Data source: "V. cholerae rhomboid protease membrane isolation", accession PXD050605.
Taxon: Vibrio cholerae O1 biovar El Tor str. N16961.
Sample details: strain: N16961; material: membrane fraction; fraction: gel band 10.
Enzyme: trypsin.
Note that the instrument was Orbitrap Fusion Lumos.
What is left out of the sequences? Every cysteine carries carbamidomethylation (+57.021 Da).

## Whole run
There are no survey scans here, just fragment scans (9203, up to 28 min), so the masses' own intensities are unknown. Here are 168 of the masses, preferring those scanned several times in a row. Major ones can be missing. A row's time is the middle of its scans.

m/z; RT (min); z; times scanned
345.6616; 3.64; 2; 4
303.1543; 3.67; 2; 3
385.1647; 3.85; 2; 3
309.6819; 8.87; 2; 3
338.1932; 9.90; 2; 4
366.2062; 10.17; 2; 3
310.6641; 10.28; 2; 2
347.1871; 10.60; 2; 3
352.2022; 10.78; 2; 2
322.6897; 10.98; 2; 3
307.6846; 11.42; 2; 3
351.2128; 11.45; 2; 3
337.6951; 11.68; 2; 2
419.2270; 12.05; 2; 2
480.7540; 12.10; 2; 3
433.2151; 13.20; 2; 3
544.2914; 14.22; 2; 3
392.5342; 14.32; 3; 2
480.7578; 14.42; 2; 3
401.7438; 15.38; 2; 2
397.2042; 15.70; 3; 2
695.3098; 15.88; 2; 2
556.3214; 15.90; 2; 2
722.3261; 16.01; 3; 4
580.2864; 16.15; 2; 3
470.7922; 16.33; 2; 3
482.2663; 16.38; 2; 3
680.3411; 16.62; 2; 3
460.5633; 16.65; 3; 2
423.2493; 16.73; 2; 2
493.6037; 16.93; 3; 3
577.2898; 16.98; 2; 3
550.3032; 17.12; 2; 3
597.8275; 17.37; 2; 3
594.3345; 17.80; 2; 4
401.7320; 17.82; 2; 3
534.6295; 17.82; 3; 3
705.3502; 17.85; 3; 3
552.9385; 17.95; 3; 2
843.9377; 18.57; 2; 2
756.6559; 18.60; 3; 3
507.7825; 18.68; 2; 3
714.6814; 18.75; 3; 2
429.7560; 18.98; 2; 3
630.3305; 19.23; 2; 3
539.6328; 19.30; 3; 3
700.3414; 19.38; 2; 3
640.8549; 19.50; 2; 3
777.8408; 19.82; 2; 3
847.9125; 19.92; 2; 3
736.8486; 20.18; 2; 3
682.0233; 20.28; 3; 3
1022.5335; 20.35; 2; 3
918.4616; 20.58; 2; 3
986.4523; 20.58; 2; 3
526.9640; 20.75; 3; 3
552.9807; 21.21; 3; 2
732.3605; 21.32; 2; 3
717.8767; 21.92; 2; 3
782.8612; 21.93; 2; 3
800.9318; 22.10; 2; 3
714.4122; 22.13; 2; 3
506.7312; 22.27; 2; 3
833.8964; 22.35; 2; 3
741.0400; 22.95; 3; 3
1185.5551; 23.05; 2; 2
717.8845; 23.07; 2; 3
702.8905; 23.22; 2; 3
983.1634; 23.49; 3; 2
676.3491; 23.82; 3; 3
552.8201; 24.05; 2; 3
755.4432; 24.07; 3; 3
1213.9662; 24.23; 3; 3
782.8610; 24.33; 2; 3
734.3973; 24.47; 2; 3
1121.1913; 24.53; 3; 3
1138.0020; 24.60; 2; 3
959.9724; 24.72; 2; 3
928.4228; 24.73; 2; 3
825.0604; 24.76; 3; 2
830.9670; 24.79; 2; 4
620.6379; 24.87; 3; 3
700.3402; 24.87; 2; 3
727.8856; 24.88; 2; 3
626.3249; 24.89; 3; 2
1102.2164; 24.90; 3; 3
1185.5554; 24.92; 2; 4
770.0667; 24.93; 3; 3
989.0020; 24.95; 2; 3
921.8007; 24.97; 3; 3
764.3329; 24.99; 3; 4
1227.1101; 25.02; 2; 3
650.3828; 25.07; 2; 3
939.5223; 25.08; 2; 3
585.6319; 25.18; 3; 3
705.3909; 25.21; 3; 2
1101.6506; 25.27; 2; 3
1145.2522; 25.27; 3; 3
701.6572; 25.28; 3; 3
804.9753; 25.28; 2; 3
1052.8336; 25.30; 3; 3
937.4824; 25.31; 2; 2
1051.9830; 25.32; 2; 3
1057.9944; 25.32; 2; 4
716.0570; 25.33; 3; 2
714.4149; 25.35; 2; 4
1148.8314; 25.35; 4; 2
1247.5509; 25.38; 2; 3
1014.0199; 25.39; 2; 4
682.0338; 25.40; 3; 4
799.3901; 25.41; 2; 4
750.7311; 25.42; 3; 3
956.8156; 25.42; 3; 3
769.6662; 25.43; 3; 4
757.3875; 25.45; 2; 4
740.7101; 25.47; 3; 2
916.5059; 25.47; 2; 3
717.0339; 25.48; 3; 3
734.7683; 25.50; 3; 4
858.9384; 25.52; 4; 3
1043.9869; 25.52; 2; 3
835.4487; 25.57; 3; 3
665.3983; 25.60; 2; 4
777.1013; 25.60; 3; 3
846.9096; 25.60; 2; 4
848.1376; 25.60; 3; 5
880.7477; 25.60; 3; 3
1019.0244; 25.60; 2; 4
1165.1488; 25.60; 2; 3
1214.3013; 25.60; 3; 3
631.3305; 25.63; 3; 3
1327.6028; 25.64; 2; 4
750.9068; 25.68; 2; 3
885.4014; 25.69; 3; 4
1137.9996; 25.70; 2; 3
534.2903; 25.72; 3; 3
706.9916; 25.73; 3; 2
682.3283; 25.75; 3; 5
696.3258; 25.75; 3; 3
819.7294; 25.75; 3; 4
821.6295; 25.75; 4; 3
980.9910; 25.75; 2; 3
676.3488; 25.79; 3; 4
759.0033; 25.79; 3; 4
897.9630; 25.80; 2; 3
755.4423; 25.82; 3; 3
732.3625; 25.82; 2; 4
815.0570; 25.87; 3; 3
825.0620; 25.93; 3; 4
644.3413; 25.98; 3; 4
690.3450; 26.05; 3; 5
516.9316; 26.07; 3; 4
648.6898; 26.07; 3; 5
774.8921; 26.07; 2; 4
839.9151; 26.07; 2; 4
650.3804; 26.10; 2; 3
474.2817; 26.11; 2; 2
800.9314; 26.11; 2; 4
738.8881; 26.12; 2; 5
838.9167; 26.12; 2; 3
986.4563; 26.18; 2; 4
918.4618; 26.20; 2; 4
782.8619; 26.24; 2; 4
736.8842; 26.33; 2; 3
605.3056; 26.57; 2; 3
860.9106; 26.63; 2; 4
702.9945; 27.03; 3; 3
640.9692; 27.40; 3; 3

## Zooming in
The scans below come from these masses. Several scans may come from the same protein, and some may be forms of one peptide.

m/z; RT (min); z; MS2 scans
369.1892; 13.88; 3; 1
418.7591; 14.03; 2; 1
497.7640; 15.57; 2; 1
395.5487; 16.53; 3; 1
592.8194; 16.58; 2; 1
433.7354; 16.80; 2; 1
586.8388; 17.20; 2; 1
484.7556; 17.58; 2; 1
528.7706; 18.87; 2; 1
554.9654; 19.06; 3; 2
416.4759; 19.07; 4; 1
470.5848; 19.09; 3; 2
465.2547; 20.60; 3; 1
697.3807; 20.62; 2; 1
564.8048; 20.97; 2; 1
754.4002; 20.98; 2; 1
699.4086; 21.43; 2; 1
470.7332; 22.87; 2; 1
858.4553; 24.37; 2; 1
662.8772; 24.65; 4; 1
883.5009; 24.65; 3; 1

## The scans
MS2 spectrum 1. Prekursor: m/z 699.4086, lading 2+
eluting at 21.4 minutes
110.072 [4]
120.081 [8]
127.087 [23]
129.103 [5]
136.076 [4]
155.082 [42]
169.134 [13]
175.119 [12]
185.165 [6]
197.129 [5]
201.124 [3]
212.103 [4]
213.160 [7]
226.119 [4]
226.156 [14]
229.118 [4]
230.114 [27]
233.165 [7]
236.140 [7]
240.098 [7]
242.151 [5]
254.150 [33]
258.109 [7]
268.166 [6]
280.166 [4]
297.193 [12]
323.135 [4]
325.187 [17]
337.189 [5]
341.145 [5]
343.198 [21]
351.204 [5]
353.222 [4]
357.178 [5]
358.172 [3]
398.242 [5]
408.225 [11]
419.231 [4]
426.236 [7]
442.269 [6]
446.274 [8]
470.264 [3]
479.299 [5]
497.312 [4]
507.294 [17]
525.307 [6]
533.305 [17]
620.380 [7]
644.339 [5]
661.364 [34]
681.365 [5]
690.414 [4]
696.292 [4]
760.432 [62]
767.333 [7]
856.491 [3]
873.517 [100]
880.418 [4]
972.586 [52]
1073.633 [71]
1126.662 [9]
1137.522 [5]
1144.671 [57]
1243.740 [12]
Sequences that fit: {"GPVATVLVQSGTLR": "near certain"}
Protein: Translation initiation factor IF-2 (infB, Q9KU80)
Assigned peaks:
m/z 175.119: y1
m/z 446.274: y4
m/z 533.305: y5
m/z 661.364: y6
m/z 760.432: y7
m/z 873.517: y8
m/z 972.586: y9
m/z 1073.633: y10
m/z 1144.671: y11
m/z 1243.740: y12
m/z 155.082: b2
m/z 254.150: b3
m/z 325.187: b4
m/z 426.236: b5
m/z 525.307: b6
m/z 644.339: y6-NH3
m/z 856.491: y8-NH3
m/z 1126.662: y11-H2O
m/z 236.140: b3-H2O
m/z 408.225: b5-H2O
m/z 507.294: b6-H2O
m/z 620.380: b7-H2O
m/z 127.087: a2
m/z 226.156: a3
m/z 297.193: a4
m/z 398.242: a5
m/z 497.312: a6
m/z 169.134: int. PV-CO
m/z 185.165: int. VL-CO
m/z 197.129: int. PV
m/z 201.124: int. TV
m/z 213.160: int. VL
m/z 268.166: int. PVA

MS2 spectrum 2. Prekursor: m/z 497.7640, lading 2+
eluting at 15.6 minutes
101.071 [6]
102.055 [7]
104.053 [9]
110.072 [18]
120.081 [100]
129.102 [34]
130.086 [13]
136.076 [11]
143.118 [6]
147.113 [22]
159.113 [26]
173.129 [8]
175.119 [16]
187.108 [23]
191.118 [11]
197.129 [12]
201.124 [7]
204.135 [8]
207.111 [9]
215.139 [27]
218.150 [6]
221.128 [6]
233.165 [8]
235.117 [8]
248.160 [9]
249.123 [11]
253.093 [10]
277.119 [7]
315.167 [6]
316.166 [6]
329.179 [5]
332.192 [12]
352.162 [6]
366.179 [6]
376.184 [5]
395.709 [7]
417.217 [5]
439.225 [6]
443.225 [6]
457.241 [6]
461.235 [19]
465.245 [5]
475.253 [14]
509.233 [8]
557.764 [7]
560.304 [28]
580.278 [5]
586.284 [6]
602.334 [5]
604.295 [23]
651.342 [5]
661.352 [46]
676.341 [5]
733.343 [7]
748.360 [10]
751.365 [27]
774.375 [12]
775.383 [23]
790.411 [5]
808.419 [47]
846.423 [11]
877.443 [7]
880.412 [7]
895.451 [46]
Sequences that fit: {"VSFTVEQGK": "near certain"}
Protein: Cold shock-like protein CspA (cspA, Q9KN00)
Assigned peaks:
m/z 147.113: y1
m/z 204.135: y2
m/z 332.192: y3
m/z 461.235: y4
m/z 560.304: y5
m/z 661.352: y6
m/z 808.419: y7
m/z 895.451: y8
m/z 187.108: b2
m/z 129.102: y1-H2O
m/z 130.086: y1-NH3
m/z 315.167: y3-NH3
m/z 443.225: y4-H2O
m/z 790.411: y7-H2O
m/z 395.709: y7-H2O 2+
m/z 877.443: y8-H2O
m/z 439.225: y8-H2O 2+
m/z 316.166: b3-H2O
m/z 417.217: b4-H2O
m/z 774.375: b7-NH3
m/z 159.113: a2
m/z 173.129: int. TV-CO
m/z 201.124: int. TV
m/z 221.128: int. FT-CO
m/z 249.123: int. FT
m/z 101.071: immonium Q
m/z 102.055: immonium E
m/z 120.081: immonium F

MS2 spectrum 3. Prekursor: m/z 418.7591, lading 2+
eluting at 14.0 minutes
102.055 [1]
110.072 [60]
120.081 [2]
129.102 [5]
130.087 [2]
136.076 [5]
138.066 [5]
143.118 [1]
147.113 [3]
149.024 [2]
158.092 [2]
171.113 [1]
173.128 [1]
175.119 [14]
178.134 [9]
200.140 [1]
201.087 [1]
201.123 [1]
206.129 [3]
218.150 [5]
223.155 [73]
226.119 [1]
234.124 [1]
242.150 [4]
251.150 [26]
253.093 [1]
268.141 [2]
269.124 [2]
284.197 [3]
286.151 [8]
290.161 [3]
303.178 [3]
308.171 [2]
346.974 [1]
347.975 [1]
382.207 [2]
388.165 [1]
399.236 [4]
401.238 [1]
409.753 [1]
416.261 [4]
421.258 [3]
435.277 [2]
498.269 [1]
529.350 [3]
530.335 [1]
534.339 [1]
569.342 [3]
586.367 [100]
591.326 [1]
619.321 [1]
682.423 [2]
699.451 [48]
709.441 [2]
Sequences that fit: {"HIGIIQR": "near certain"}
Protein: ABC transporter, ATP-binding protein (VC_0589, Q9KUD3)
Assigned peaks:
m/z 175.119: y1
m/z 303.178: y2
m/z 416.261: y3
m/z 529.350: y4
m/z 586.367: y5
m/z 699.451: y6
m/z 251.150: b2
m/z 308.171: b3
m/z 421.258: b4
m/z 534.339: b5
m/z 158.092: y1-NH3
m/z 286.151: y2-NH3
m/z 399.236: y3-NH3
m/z 569.342: y5-NH3
m/z 682.423: y6-NH3
m/z 290.161: b3-H2O
m/z 223.155: a2
m/z 409.753: parent-H2O 2+
m/z 143.118: int. IG-CO
m/z 171.113: int. IG
m/z 242.150: int. IQ
m/z 284.197: int. IGI
m/z 110.072: immonium H

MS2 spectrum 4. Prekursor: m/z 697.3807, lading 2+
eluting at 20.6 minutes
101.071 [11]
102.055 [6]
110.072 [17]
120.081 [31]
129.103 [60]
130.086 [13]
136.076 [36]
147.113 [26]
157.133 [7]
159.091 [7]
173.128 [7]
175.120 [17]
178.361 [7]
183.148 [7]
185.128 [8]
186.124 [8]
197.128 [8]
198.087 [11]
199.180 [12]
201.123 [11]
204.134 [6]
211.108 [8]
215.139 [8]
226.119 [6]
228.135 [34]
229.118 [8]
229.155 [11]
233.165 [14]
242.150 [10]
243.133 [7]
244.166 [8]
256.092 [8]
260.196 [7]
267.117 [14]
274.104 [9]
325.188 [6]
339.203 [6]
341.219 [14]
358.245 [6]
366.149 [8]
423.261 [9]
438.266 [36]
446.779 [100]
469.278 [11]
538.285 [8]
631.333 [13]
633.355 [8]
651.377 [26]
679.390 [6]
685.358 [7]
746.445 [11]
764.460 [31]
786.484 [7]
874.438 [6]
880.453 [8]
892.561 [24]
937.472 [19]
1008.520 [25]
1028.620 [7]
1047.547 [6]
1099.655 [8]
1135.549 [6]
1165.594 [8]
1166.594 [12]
Sequences that fit: {"MYALEIEQLRK": "very likely"}
Protein: ABC transporter, ATP-binding protein (VC_0589, Q9KUD3)
Assigned peaks:
m/z 147.113: y1
m/z 786.484: y6
m/z 1028.620: y8
m/z 1099.655: y9
m/z 366.149: b3
m/z 129.103: y1-H2O
m/z 130.086: y1-NH3
m/z 267.117: a2
m/z 101.071: immonium Q
m/z 102.055: immonium E
m/z 136.076: immonium Y

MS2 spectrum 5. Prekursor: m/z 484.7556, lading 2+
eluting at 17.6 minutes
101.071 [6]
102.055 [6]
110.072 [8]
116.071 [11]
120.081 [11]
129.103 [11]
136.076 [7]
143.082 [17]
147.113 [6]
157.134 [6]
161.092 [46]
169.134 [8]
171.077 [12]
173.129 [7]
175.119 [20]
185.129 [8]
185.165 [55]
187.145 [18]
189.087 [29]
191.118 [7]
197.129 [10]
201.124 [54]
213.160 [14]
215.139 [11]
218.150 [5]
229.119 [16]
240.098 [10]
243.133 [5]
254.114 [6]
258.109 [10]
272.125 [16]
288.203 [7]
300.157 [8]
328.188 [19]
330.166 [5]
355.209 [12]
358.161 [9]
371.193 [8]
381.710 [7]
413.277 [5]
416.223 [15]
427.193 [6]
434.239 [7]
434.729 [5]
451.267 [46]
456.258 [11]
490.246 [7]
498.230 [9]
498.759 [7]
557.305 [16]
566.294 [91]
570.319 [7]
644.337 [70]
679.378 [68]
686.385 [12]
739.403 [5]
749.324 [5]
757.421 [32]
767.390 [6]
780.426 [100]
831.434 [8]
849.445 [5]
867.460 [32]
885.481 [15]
Sequences that fit: {"TSTLDYIR": "near certain"}
Protein: Translation initiation factor IF-2 (infB, Q9KU80)
Assigned peaks:
m/z 175.119: y1
m/z 288.203: y2
m/z 451.267: y3
m/z 566.294: y4
m/z 679.378: y5
m/z 780.426: y6
m/z 867.460: y7
m/z 189.087: b2
m/z 381.710: y6-H2O 2+
m/z 849.445: y7-H2O
m/z 171.077: b2-H2O
m/z 272.125: b3-H2O
m/z 161.092: a2
m/z 187.145: int. TL-CO
m/z 197.129: int. TL-H2O
m/z 201.124: int. LD-CO
m/z 215.139: int. TL
m/z 229.119: int. LD
m/z 330.166: int. TLD
m/z 136.076: immonium Y
Likely co-fragmented peptide: LVDIEQISTTHAK/3 at m/z 485.60, with y1 147.113, b2 213.160, y2 218.150, b3 328.188, y3 355.209, y4 456.258, y5 557.305, y6 644.337, y7 757.421, y8 885.481

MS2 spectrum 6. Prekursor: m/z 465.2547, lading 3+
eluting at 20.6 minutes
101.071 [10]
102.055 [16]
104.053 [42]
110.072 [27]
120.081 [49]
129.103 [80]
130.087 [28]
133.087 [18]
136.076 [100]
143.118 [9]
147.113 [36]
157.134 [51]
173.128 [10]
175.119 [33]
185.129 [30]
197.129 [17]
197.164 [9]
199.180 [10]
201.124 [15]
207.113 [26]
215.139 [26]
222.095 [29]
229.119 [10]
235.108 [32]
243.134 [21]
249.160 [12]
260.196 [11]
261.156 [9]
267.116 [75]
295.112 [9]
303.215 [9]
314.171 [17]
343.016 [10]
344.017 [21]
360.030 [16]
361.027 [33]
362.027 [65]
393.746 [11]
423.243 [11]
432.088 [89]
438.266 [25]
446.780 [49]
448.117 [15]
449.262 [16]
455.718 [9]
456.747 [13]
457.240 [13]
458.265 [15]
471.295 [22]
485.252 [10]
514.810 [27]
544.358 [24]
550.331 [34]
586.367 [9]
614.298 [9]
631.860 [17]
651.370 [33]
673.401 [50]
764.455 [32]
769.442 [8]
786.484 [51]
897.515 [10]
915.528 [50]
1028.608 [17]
The same neutral mass as scan 4, in a different charge state and at about the same time. Recurring here: scan 4's y1, y6 and y8.
Sequences that fit: {"MYALEIEQLRK": "near certain"}
Protein: ABC transporter, ATP-binding protein (VC_0589, Q9KUD3)
Assigned peaks:
m/z 147.113: y1
m/z 303.215: y2
m/z 544.358: y4
m/z 673.401: y5
m/z 786.484: y6
m/z 393.746: y6 2+
m/z 915.528: y7
m/z 458.265: y7 2+
m/z 1028.608: y8
m/z 514.810: y8 2+
m/z 550.331: y9 2+
m/z 631.860: y10 2+
m/z 295.112: b2
m/z 129.103: y1-H2O
m/z 130.087: y1-NH3
m/z 897.515: y7-H2O
m/z 449.262: y7-H2O 2+
m/z 267.116: a2
m/z 314.171: int. ALE
m/z 101.071: immonium Q
m/z 102.055: immonium E
m/z 104.053: immonium M
m/z 136.076: immonium Y

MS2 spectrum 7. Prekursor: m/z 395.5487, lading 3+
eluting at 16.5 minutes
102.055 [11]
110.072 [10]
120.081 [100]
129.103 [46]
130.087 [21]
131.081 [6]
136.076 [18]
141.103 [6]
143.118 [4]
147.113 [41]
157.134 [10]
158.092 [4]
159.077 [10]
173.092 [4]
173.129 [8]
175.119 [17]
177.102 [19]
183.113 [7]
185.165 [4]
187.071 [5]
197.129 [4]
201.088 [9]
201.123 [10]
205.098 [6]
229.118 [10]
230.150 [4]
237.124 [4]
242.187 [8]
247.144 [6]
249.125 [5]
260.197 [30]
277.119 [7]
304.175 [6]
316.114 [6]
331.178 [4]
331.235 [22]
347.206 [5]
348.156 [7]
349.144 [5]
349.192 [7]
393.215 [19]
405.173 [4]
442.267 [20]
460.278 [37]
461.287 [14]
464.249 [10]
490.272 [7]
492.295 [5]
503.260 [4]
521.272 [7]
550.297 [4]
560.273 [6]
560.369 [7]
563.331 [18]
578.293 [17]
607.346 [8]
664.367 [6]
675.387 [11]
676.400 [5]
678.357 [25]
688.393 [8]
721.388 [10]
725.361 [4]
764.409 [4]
Sequences that fit: {"KTYAGGFEALK": "near certain"}
Protein: ABC transporter, ATP-binding protein (VC_0589, Q9KUD3)
Assigned peaks:
m/z 147.113: y1
m/z 260.197: y2
m/z 331.235: y3
m/z 460.278: y4
m/z 607.346: y5
m/z 304.175: y5 2+
m/z 664.367: y6
m/z 721.388: y7
m/z 230.150: b2
m/z 393.215: b3
m/z 464.249: b4
m/z 521.272: b5
m/z 578.293: b6
m/z 725.361: b7
m/z 129.103: y1-H2O
m/z 130.087: y1-NH3
m/z 242.187: y2-H2O
m/z 442.267: y4-H2O
m/z 503.260: b5-H2O
m/z 550.297: a6
m/z 173.092: int. EA-CO
m/z 177.102: int. GF-CO
m/z 201.088: int. EA
m/z 205.098: int. GF
m/z 249.125: int. FE-CO
m/z 277.119: int. FE
m/z 348.156: int. FEA
m/z 102.055: immonium E
m/z 120.081: immonium F
m/z 136.076: immonium Y

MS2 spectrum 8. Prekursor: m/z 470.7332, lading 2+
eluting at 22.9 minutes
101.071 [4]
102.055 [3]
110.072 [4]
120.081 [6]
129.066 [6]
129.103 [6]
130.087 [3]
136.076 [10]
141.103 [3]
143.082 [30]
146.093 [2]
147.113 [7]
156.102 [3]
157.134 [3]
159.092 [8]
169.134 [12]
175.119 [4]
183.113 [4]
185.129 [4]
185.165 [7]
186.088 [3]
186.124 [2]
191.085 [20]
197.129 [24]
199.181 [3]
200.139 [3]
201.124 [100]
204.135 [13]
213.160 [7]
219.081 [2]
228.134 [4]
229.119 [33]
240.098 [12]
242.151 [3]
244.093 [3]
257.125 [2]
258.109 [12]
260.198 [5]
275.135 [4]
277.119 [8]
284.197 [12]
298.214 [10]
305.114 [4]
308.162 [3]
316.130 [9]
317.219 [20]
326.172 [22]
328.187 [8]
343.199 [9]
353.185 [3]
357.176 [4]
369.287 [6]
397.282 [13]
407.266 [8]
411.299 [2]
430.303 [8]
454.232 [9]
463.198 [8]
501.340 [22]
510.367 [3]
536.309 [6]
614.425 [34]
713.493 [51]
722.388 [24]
Sequences that fit: {"SMWEFLK": "very likely"}
Protein: ABC transporter, ATP-binding protein (VC_0589, Q9KUD3)
Assigned peaks:
m/z 147.113: y1
m/z 260.198: y2
m/z 407.266: y3
m/z 536.309: y4
m/z 722.388: y5
m/z 219.081: b2
m/z 129.103: y1-H2O
m/z 130.087: y1-NH3
m/z 353.185: y5-NH3 2+
m/z 191.085: a2
m/z 102.055: immonium E
m/z 120.081: immonium F
m/z 159.092: immonium W
Likely co-fragmented peptide: DIVLAIIGK/2 at m/z 471.31, with y2 204.135, b2 229.119, y3 317.219, b3 328.187, y4 430.303, y5 501.340, y6 614.425, y7 713.493

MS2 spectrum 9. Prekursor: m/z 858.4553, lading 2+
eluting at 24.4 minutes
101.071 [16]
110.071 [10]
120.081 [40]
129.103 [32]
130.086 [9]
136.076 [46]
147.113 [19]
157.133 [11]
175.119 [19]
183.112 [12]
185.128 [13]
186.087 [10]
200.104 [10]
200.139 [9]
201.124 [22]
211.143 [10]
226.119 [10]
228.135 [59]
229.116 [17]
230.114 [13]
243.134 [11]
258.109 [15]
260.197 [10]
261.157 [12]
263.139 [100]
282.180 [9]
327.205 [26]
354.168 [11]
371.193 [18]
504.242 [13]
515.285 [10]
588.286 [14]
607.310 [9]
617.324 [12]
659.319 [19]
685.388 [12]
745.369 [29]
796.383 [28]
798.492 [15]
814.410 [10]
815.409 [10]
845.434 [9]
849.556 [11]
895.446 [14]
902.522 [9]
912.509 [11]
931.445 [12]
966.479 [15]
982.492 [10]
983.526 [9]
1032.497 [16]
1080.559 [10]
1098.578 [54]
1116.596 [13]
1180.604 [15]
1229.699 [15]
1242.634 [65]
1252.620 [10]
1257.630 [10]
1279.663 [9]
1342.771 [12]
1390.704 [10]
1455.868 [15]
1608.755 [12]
Sequences that fit: {"LNVFPLTWPALCER": "very likely"}
Protein: Sigma-54 dependent response regulator (VC_2135, Q9KQ67)
Assigned peaks:
m/z 175.119: y1
m/z 745.369: y6
m/z 931.445: y7
m/z 1032.497: y8
m/z 1242.634: y10
m/z 228.135: b2
m/z 327.205: b3
m/z 200.139: a2
m/z 282.180: int. PAL
m/z 120.081: immonium F
Likely co-fragmented peptide: KATVDLGLNADIALGDGTVSTYFQHDILNENK/4 at m/z 858.94, with y1 147.113, y2 261.157, y4 504.242, b5 515.285, y5 617.324, b7 685.388, y7 845.434, y8 982.492, b11 1098.578, y10 1257.630

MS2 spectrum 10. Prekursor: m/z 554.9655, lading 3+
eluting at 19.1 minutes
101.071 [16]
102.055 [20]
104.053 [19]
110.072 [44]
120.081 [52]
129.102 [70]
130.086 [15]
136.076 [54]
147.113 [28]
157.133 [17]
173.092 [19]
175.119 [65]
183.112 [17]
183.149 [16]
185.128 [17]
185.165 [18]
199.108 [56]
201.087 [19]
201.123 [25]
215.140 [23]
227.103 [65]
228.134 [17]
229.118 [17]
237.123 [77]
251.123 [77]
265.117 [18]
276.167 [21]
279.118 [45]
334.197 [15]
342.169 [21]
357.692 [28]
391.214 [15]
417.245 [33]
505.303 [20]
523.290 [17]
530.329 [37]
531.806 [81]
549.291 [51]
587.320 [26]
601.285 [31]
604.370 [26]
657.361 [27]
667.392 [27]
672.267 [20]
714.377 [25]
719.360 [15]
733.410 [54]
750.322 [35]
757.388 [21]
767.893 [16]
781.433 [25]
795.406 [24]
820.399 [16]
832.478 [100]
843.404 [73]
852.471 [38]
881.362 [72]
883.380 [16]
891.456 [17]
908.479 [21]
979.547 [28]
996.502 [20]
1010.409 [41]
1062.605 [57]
Sequences that fit: {"KDDIEPLANHLIER": "near certain"}
Protein: Sigma-54 dependent response regulator (VC_2135, Q9KQ67)
Assigned peaks:
m/z 175.119: y1
m/z 417.245: y3
m/z 530.329: y4
m/z 667.392: y5
m/z 334.197: y5 2+
m/z 781.433: y6
m/z 391.214: y6 2+
m/z 852.471: y7
m/z 1062.605: y9
m/z 531.806: y9 2+
m/z 767.893: y13 2+
m/z 601.285: b5
m/z 996.502: b9
m/z 523.290: y9-NH3 2+
m/z 587.320: y10-H2O 2+
m/z 227.103: b2-NH3
m/z 549.291: parent-NH3 3+
m/z 102.055: immonium E
m/z 110.072: immonium H
Likely co-fragmented peptide: MFVEVGTTVK/2 at m/z 555.80, with y1 147.113, b2 279.118, y6 604.370, y7 733.410, y8 832.478, y9 979.547

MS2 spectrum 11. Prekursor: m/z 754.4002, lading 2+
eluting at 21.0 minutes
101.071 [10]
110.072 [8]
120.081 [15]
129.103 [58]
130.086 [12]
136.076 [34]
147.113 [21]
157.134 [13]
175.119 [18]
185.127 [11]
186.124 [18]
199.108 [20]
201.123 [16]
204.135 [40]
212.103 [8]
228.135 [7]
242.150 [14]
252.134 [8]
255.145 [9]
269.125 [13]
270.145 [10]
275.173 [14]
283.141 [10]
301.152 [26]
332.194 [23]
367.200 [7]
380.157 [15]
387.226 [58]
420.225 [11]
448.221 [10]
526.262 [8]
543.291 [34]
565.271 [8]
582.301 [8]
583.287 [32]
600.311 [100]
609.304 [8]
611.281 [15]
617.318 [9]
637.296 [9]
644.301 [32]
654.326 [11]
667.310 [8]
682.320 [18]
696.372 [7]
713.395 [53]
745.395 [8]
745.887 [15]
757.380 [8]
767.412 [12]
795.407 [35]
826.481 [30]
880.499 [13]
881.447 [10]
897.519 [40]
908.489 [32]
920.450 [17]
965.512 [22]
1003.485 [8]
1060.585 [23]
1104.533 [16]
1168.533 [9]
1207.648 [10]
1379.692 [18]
Sequences that fit: {"KGDFYALLGPNGAGK": "near certain"}
Protein: ABC transporter, ATP-binding protein (VC_0589, Q9KUD3)
Assigned peaks:
m/z 147.113: y1
m/z 204.135: y2
m/z 275.173: y3
m/z 332.194: y4
m/z 543.291: y6
m/z 600.311: y7
m/z 713.395: y8
m/z 826.481: y9
m/z 897.519: y10
m/z 1060.585: y11
m/z 1207.648: y12
m/z 1379.692: y14
m/z 186.124: b2
m/z 301.152: b3
m/z 448.221: b4
m/z 611.281: b5
m/z 682.320: b6
m/z 795.407: b7
m/z 908.489: b8
m/z 965.512: b9
m/z 617.318: b12 2+
m/z 129.103: y1-H2O
m/z 130.086: y1-NH3
m/z 526.262: y6-NH3
m/z 583.287: y7-NH3
m/z 696.372: y8-NH3
m/z 880.499: y10-NH3
m/z 283.141: b3-H2O
m/z 420.225: a4
m/z 654.326: a6
m/z 767.412: a7
m/z 745.395: parent-H2O 2+
m/z 745.887: parent-NH3 2+
m/z 157.134: int. AL-CO
m/z 185.127: int. AL
m/z 212.103: int. PN
m/z 269.125: int. GPN
m/z 120.081: immonium F
m/z 136.076: immonium Y

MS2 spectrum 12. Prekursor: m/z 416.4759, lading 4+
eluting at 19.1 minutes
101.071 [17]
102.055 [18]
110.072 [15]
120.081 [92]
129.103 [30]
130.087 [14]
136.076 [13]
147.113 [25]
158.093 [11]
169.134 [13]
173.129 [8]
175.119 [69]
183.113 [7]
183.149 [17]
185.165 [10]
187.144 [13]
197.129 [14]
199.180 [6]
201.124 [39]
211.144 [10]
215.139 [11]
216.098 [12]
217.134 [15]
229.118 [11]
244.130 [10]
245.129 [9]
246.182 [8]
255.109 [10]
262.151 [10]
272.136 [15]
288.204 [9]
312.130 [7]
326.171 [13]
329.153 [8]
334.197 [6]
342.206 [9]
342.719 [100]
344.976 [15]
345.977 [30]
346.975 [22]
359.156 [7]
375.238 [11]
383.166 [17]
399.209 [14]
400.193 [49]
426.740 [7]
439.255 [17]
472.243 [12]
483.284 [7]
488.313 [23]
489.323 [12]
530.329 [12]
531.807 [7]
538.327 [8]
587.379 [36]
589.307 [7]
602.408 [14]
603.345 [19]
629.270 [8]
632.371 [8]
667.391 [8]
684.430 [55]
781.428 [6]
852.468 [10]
The same neutral mass as scan 10, at another charge and at about the same time. Recurring here: that scan's y1, y4, y5, y5 2+, y6, y7 and y9 2+.
Sequences that fit: {"KDDIEPLANHLIER": "near certain"}
Protein: Sigma-54 dependent response regulator (VC_2135, Q9KQ67)
Assigned peaks:
m/z 175.119: y1
m/z 530.329: y4
m/z 667.391: y5
m/z 334.197: y5 2+
m/z 781.428: y6
m/z 852.468: y7
m/z 426.740: y7 2+
m/z 483.284: y8 2+
m/z 531.807: y9 2+
m/z 244.130: b2
m/z 359.156: b3
m/z 472.243: b4
m/z 158.093: y1-NH3
m/z 102.055: immonium E
m/z 110.072: immonium H

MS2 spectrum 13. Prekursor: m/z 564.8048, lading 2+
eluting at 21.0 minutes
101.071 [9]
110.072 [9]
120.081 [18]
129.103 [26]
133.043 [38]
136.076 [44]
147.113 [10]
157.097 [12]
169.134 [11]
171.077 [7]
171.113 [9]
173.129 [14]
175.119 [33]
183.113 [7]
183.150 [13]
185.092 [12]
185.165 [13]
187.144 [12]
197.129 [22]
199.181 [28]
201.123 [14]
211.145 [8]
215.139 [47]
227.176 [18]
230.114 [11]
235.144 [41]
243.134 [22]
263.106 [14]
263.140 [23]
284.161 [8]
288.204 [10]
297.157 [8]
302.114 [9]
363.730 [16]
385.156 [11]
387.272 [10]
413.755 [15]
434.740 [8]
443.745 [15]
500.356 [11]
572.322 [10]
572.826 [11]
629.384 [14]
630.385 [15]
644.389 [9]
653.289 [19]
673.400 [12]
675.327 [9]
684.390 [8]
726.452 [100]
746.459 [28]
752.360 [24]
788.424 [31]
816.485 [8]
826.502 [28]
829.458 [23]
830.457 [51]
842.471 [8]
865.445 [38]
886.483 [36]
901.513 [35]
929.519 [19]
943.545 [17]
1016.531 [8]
Sequences that fit: {"EICPELVIR": "very likely"}
Protein: Ribosomal protein uS12 methylthiotransferase RimO (rimO, Q9KNW0)
Assigned peaks:
m/z 175.119: y1
m/z 288.204: y2
m/z 387.272: y3
m/z 500.356: y4
m/z 726.452: y6
m/z 363.730: y6 2+
m/z 886.483: y7
m/z 443.745: y7 2+
m/z 243.134: b2
m/z 434.740: y7-H2O 2+
m/z 385.156: b3-H2O
m/z 215.139: a2
m/z 133.043: immonium C(cam)

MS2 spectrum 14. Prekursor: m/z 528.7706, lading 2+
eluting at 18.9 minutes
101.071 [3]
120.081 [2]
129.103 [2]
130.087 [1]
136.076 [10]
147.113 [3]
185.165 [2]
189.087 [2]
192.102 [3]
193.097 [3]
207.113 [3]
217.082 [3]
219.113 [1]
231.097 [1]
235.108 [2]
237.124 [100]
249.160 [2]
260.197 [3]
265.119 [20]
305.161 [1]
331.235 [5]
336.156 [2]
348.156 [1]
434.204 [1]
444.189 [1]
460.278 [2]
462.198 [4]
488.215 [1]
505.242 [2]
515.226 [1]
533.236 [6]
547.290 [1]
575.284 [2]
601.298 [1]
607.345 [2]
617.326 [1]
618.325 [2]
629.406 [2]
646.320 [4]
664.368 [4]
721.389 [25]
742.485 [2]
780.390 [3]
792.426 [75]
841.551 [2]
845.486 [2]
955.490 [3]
Compared with scan 7, this peptide measures about 128.10 Da lighter. The peaks in common include that scan's y1, y2, y3, y4, y5, y6 and y7. Shifted by that mass: that scan's b3 to 265.119 (b2 here), b4 to 336.156 (b3 here).
Sequences that fit: {"TYAGGFEALK": "near certain"}
Protein: ABC transporter, ATP-binding protein (VC_0589, Q9KUD3)
Assigned peaks:
m/z 147.113: y1
m/z 260.197: y2
m/z 331.235: y3
m/z 460.278: y4
m/z 607.345: y5
m/z 664.368: y6
m/z 721.389: y7
m/z 792.426: y8
m/z 955.490: y9
m/z 265.119: b2
m/z 336.156: b3
m/z 129.103: y1-H2O
m/z 130.087: y1-NH3
m/z 237.124: a2
m/z 207.113: int. YA-CO
m/z 235.108: int. YA
m/z 348.156: int. FEA
m/z 120.081: immonium F
m/z 136.076: immonium Y

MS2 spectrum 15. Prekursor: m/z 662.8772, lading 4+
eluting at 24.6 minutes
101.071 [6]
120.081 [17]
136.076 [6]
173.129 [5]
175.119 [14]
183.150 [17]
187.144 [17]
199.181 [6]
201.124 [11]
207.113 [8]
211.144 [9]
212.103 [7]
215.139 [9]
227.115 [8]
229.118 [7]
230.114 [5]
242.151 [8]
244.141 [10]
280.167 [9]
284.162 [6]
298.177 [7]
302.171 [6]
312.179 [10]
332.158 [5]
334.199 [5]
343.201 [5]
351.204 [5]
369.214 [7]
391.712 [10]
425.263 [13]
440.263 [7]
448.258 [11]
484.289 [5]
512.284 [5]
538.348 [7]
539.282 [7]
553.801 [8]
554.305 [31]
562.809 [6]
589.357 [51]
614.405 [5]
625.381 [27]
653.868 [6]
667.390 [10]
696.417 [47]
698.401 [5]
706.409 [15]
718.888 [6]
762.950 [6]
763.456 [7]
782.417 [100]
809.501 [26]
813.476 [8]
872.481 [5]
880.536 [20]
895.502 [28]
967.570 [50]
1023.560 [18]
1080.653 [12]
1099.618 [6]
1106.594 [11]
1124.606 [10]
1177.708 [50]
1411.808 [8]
Sequences that fit: {"SRPVNLDLQTISFPISAIASILHR": "near certain"}
Protein: Succinate dehydrogenase cytochrome b556 subunit (VC_2091, Q9KQA9)
Assigned peaks:
m/z 175.119: y1
m/z 312.179: y2
m/z 425.263: y3
m/z 538.348: y4
m/z 625.381: y5
m/z 696.417: y6
m/z 809.501: y7
m/z 880.536: y8
m/z 967.570: y9
m/z 484.289: y9 2+
m/z 1080.653: y10
m/z 1177.708: y11
m/z 589.357: y11 2+
m/z 1411.808: y13
m/z 706.409: y13 2+
m/z 762.950: y14 2+
m/z 813.476: y15 2+
m/z 244.141: b2
m/z 440.263: b4
m/z 554.305: b5
m/z 667.390: b6
m/z 334.199: b6 2+
m/z 782.417: b7
m/z 391.712: b7 2+
m/z 895.502: b8
m/z 448.258: b8 2+
m/z 1023.560: b9
m/z 512.284: b9 2+
m/z 1124.606: b10
m/z 562.809: b10 2+
m/z 227.115: b2-NH3
m/z 1106.594: b10-H2O
m/z 553.801: b10-H2O 2+
m/z 173.129: int. IS-CO
m/z 183.150: int. PI-CO
m/z 187.144: int. TI-CO
m/z 201.124: int. IS
m/z 211.144: int. PI
m/z 212.103: int. QT-H2O
m/z 215.139: int. TI
m/z 229.118: int. LD
m/z 230.114: int. QT
m/z 242.151: int. LQ
m/z 280.167: int. PIS-H2O
m/z 284.162: int. TIS-H2O
m/z 298.177: int. PIS
m/z 302.171: int. TIS
m/z 343.201: int. LQT
m/z 369.214: int. PISA
m/z 539.282: int. PVNLD
m/z 101.071: immonium Q
m/z 120.081: immonium F
m/z 763.456: y14 2+ isotope

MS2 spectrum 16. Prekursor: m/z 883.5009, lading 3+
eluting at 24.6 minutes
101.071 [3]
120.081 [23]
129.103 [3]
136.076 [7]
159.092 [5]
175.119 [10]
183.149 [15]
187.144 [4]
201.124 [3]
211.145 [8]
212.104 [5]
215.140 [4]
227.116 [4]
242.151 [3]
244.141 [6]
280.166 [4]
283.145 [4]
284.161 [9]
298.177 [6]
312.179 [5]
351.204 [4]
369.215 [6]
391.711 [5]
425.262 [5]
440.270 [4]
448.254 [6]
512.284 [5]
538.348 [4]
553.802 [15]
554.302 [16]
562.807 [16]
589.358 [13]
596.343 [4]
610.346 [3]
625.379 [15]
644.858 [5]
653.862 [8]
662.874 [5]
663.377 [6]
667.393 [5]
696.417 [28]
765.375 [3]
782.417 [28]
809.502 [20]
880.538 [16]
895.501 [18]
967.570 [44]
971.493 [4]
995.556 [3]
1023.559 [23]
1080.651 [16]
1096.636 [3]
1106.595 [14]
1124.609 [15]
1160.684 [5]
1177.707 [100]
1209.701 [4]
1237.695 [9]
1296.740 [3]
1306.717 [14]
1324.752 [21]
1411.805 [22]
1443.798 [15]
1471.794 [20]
Same neutral mass as scan 15, in a different charge state and at about the same time. The peaks in common include scan 15's y6, y7, y8, y9, y10, y11, y11 2+ and y13.
Sequences that fit: {"SRPVNLDLQTISFPISAIASILHR": "near certain"}
Protein: Succinate dehydrogenase cytochrome b556 subunit (VC_2091, Q9KQA9)
Assigned peaks:
m/z 175.119: y1
m/z 312.179: y2
m/z 425.262: y3
m/z 538.348: y4
m/z 625.379: y5
m/z 696.417: y6
m/z 809.502: y7
m/z 880.538: y8
m/z 967.570: y9
m/z 1080.651: y10
m/z 1177.707: y11
m/z 589.358: y11 2+
m/z 1411.805: y13
m/z 244.141: b2
m/z 554.302: b5
m/z 667.393: b6
m/z 782.417: b7
m/z 391.711: b7 2+
m/z 895.501: b8
m/z 448.254: b8 2+
m/z 1023.559: b9
m/z 512.284: b9 2+
m/z 1124.609: b10
m/z 562.807: b10 2+
m/z 1237.695: b11
m/z 1471.794: b13
m/z 1160.684: y11-NH3
m/z 227.116: b2-NH3
m/z 1106.595: b10-H2O
m/z 553.802: b10-H2O 2+
m/z 610.346: b11-H2O 2+
m/z 1306.717: b12-H2O
m/z 653.862: b12-H2O 2+
m/z 1209.701: a11
m/z 1443.798: a13
m/z 1324.752: parent 2+
m/z 183.149: int. PI-CO
m/z 187.144: int. TI-CO
m/z 201.124: int. IS
m/z 211.145: int. PI
m/z 215.140: int. TI
m/z 242.151: int. LQ
m/z 280.166: int. PIS-H2O
m/z 298.177: int. PIS
m/z 369.215: int. PISA
m/z 101.071: immonium Q
m/z 120.081: immonium F

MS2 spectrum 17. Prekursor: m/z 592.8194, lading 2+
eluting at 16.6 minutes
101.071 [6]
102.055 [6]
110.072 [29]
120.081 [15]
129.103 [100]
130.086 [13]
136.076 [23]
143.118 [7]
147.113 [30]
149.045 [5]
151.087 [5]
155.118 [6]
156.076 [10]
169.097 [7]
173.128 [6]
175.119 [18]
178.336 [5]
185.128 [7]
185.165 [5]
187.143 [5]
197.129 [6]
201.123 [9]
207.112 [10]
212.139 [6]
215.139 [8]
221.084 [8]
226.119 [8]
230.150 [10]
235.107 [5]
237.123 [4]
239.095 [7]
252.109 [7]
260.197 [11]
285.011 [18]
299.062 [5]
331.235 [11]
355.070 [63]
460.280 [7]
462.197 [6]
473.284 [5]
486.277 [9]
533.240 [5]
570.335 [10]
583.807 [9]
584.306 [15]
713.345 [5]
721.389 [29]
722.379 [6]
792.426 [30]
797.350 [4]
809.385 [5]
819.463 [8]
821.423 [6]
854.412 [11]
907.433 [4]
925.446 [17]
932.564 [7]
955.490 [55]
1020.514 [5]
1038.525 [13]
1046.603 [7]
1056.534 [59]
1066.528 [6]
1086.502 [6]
The same neutral mass as scan 7, in a different charge state and at about the same time. Recurring here: scan 7's b2, y1, y2, y3, y4 and y7.
Sequences that fit: {"KTYAGGFEALK": "near certain"}
Protein: ABC transporter, ATP-binding protein (VC_0589, Q9KUD3)
Assigned peaks:
m/z 147.113: y1
m/z 260.197: y2
m/z 331.235: y3
m/z 460.280: y4
m/z 721.389: y7
m/z 792.426: y8
m/z 955.490: y9
m/z 1056.534: y10
m/z 230.150: b2
m/z 854.412: b8
m/z 925.446: b9
m/z 1038.525: b10
m/z 129.103: y1-H2O
m/z 130.086: y1-NH3
m/z 212.139: b2-H2O
m/z 907.433: b9-H2O
m/z 1020.514: b10-H2O
m/z 584.306: parent-NH3 2+
m/z 185.128: int. AL
m/z 207.112: int. YA-CO
m/z 235.107: int. YA
m/z 102.055: immonium E
m/z 120.081: immonium F
m/z 136.076: immonium Y

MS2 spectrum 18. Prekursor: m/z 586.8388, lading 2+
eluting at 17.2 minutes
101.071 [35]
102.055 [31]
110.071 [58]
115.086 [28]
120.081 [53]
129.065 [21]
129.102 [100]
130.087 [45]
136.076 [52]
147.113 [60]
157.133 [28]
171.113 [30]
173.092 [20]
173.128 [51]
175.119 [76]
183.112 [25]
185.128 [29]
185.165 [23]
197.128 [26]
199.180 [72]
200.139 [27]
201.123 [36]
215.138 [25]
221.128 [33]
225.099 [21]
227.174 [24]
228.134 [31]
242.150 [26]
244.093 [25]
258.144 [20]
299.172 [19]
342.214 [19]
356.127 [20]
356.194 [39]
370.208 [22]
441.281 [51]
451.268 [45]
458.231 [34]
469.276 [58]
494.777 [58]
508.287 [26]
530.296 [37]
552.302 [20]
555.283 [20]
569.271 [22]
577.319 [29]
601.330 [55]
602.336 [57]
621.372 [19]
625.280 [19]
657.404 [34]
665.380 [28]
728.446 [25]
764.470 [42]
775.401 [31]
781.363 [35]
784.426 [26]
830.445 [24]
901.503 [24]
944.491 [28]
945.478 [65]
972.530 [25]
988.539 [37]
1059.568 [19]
Sequences that fit: {"IASHVLYLEK": "near certain"}
Protein: Arginine transport ATP-binding protein ArtP (VC_A0760, Q9KLI4)
Assigned peaks:
m/z 147.113: y1
m/z 552.302: y4
m/z 665.380: y5
m/z 764.470: y6
m/z 901.503: y7
m/z 451.268: y7 2+
m/z 988.539: y8
m/z 494.777: y8 2+
m/z 1059.568: y9
m/z 530.296: y9 2+
m/z 185.128: b2
m/z 508.287: b5
m/z 621.372: b6
m/z 784.426: b7
m/z 129.102: y1-H2O
m/z 130.087: y1-NH3
m/z 258.144: y2-H2O
m/z 157.133: a2
m/z 102.055: immonium E
m/z 110.071: immonium H
m/z 136.076: immonium Y

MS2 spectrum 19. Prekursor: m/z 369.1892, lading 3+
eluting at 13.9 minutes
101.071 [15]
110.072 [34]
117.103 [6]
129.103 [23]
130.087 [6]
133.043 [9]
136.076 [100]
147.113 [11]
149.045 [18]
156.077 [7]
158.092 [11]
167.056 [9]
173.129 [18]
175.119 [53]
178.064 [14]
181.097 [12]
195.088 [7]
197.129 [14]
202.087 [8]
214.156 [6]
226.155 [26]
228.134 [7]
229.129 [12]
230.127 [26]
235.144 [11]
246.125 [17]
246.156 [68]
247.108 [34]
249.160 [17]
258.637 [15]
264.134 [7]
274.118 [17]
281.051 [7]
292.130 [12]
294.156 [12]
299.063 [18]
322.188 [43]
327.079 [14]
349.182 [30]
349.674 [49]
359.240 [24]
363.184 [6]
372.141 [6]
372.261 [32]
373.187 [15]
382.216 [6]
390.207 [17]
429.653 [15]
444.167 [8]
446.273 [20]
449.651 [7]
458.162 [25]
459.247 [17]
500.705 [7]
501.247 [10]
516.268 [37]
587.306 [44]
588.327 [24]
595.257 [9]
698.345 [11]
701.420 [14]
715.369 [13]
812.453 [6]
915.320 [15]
Sequences that fit: {"QYVQAGHFR": "near certain"}
Protein: Sigma-54 dependent response regulator (VC_2135, Q9KQ67)
Assigned peaks:
m/z 175.119: y1
m/z 322.188: y2
m/z 459.247: y3
m/z 230.127: y3 2+
m/z 516.268: y4
m/z 258.637: y4 2+
m/z 587.306: y5
m/z 294.156: y5 2+
m/z 715.369: y6
m/z 292.130: b2
m/z 158.092: y1-NH3
m/z 349.674: y6-NH3 2+
m/z 274.118: b2-H2O
m/z 373.187: b3-H2O
m/z 501.247: b4-H2O
m/z 101.071: a1
m/z 264.134: a2
m/z 363.184: parent-H2O 3+
m/z 195.088: int. GH
m/z 228.134: int. VQ
m/z 110.072: immonium H
m/z 136.076: immonium Y

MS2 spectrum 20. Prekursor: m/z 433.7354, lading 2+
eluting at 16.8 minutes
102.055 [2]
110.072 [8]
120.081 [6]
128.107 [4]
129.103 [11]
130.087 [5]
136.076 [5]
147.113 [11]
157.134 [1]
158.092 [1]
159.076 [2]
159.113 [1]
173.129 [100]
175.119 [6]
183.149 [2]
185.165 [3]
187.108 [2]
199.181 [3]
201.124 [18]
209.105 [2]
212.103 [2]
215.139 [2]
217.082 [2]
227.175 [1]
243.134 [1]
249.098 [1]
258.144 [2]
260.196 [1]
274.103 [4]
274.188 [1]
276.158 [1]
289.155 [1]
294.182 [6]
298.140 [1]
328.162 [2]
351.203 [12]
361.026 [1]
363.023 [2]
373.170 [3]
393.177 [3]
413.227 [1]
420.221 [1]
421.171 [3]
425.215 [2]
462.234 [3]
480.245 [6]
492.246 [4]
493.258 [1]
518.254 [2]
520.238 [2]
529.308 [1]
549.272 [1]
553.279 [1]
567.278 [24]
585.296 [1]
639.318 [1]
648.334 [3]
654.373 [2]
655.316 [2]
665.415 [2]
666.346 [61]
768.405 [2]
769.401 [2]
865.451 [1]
Sequences that fit: {"SIVSEGFK": "near certain"}
Protein: Cold shock-like protein CspA (cspA, Q9KN00)
Assigned peaks:
m/z 147.113: y1
m/z 294.182: y2
m/z 351.203: y3
m/z 480.245: y4
m/z 567.278: y5
m/z 666.346: y6
m/z 201.124: b2
m/z 129.103: y1-H2O
m/z 130.087: y1-NH3
m/z 462.234: y4-H2O
m/z 549.272: y5-H2O
m/z 648.334: y6-H2O
m/z 173.129: a2
m/z 159.113: int. VS-CO
m/z 187.108: int. VS
m/z 217.082: int. SE
m/z 274.103: int. SEG
m/z 373.170: int. VSEG
m/z 421.171: int. SEGF
m/z 102.055: immonium E
m/z 120.081: immonium F

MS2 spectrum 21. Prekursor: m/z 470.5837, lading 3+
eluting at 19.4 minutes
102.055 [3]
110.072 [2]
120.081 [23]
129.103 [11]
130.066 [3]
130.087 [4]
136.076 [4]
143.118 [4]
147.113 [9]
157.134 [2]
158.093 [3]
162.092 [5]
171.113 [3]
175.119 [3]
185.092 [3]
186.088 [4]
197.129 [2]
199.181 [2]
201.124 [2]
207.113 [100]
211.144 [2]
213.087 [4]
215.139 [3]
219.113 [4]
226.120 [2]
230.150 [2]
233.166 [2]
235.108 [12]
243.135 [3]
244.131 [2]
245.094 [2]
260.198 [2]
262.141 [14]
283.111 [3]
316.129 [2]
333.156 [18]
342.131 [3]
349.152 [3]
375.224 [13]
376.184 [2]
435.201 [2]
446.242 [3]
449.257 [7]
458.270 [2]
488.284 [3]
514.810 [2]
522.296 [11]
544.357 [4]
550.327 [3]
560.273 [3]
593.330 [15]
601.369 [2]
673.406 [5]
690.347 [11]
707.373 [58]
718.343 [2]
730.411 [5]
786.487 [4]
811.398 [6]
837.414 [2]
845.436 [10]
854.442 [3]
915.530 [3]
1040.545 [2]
Against scan 6, the neutral mass is about 15.99 Da heavier. Recurring here: that scan's y1, y4, y5, y6, y7, y7 2+, y8 2+ and y9 2+.
Sequences that fit: {"M(+15.99)YALEIEQLRK": "very likely"}
Protein: ABC transporter, ATP-binding protein (VC_0589, Q9KUD3)
Assigned peaks:
m/z 147.113: y1
m/z 544.357: y4
m/z 673.406: y5
m/z 786.487: y6
m/z 915.530: y7
m/z 458.270: y7 2+
m/z 514.810: y8 2+
m/z 550.327: y9 2+
m/z 129.103: y1-H2O
m/z 130.087: y1-NH3
m/z 449.257: y7-H2O 2+
m/z 560.273: b5-CH4SO
m/z 283.111: a2
m/z 102.055: immonium E
m/z 136.076: immonium Y
Likely co-fragmented peptide: SFNAFIDK/2 at m/z 471.24, with b2 235.108, y2 262.141, b3 349.152, y3 375.224, y4 522.296, y5 593.330, y6 707.373, y7 854.442

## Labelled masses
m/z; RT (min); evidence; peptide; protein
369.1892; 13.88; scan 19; QYVQAGHFR; Sigma-54 dependent response regulator (Q9KQ67)
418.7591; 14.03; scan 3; HIGIIQR; ABC transporter, ATP-binding protein (Q9KUD3)
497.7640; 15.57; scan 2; VSFTVEQGK; cspA
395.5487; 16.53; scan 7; KTYAGGFEALK; ABC transporter, ATP-binding protein (Q9KUD3)
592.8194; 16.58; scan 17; KTYAGGFEALK; ABC transporter, ATP-binding protein (Q9KUD3)
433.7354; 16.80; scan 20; SIVSEGFK; cspA
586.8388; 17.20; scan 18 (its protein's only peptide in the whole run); IASHVLYLEK; Arginine transport ATP-binding protein ArtP (Q9KLI4) (rests on one peptide)
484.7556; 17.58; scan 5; TSTLDYIR; infB
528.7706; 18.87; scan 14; TYAGGFEALK; ABC transporter, ATP-binding protein (Q9KUD3)
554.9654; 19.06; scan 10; KDDIEPLANHLIER; Sigma-54 dependent response regulator (Q9KQ67)
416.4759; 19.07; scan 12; KDDIEPLANHLIER; Sigma-54 dependent response regulator (Q9KQ67)
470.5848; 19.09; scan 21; M(+15.99)YALEIEQLRK; ABC transporter, ATP-binding protein (Q9KUD3)
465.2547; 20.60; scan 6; MYALEIEQLRK; ABC transporter, ATP-binding protein (Q9KUD3)
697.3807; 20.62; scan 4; MYALEIEQLRK; ABC transporter, ATP-binding protein (Q9KUD3)
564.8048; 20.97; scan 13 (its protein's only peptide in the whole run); EICPELVIR; rimO (rests on one peptide)
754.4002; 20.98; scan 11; KGDFYALLGPNGAGK; ABC transporter, ATP-binding protein (Q9KUD3)
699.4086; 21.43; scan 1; GPVATVLVQSGTLR; infB
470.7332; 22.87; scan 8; SMWEFLK; ABC transporter, ATP-binding protein (Q9KUD3)
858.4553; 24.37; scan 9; LNVFPLTWPALCER; Sigma-54 dependent response regulator (Q9KQ67)
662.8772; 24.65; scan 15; SRPVNLDLQTISFPISAIASILHR; Succinate dehydrogenase cytochrome b556 subunit (Q9KQA9)
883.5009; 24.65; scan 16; SRPVNLDLQTISFPISAIASILHR; Succinate dehydrogenase cytochrome b556 subunit (Q9KQA9)

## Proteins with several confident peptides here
- Scans 1 and 5: 2 peptides of Translation initiation factor IF-2 (infB, Q9KU80). These scans cover residues 413-420 and 587-600 of its 898 residues.
- Scans 2 and 20: 2 peptides of Cold shock-like protein CspA (cspA, Q9KN00). These scans cover residues 36-43 and 51-59 of its 70 residues.
- Scans 3, 4, 6, 7, 8, 11, 14, 17 and 21: 6 peptides of ABC transporter, ATP-binding protein (VC_0589, Q9KUD3). These scans cover residues 1-21, 29-43, 173-179 and 204-210 of its 305 residues.
- Scans 9, 10, 12 and 19: 3 peptides of Sigma-54 dependent response regulator (VC_2135, Q9KQ67). These scans cover residues 277-285 and 292-319 of its 479 residues.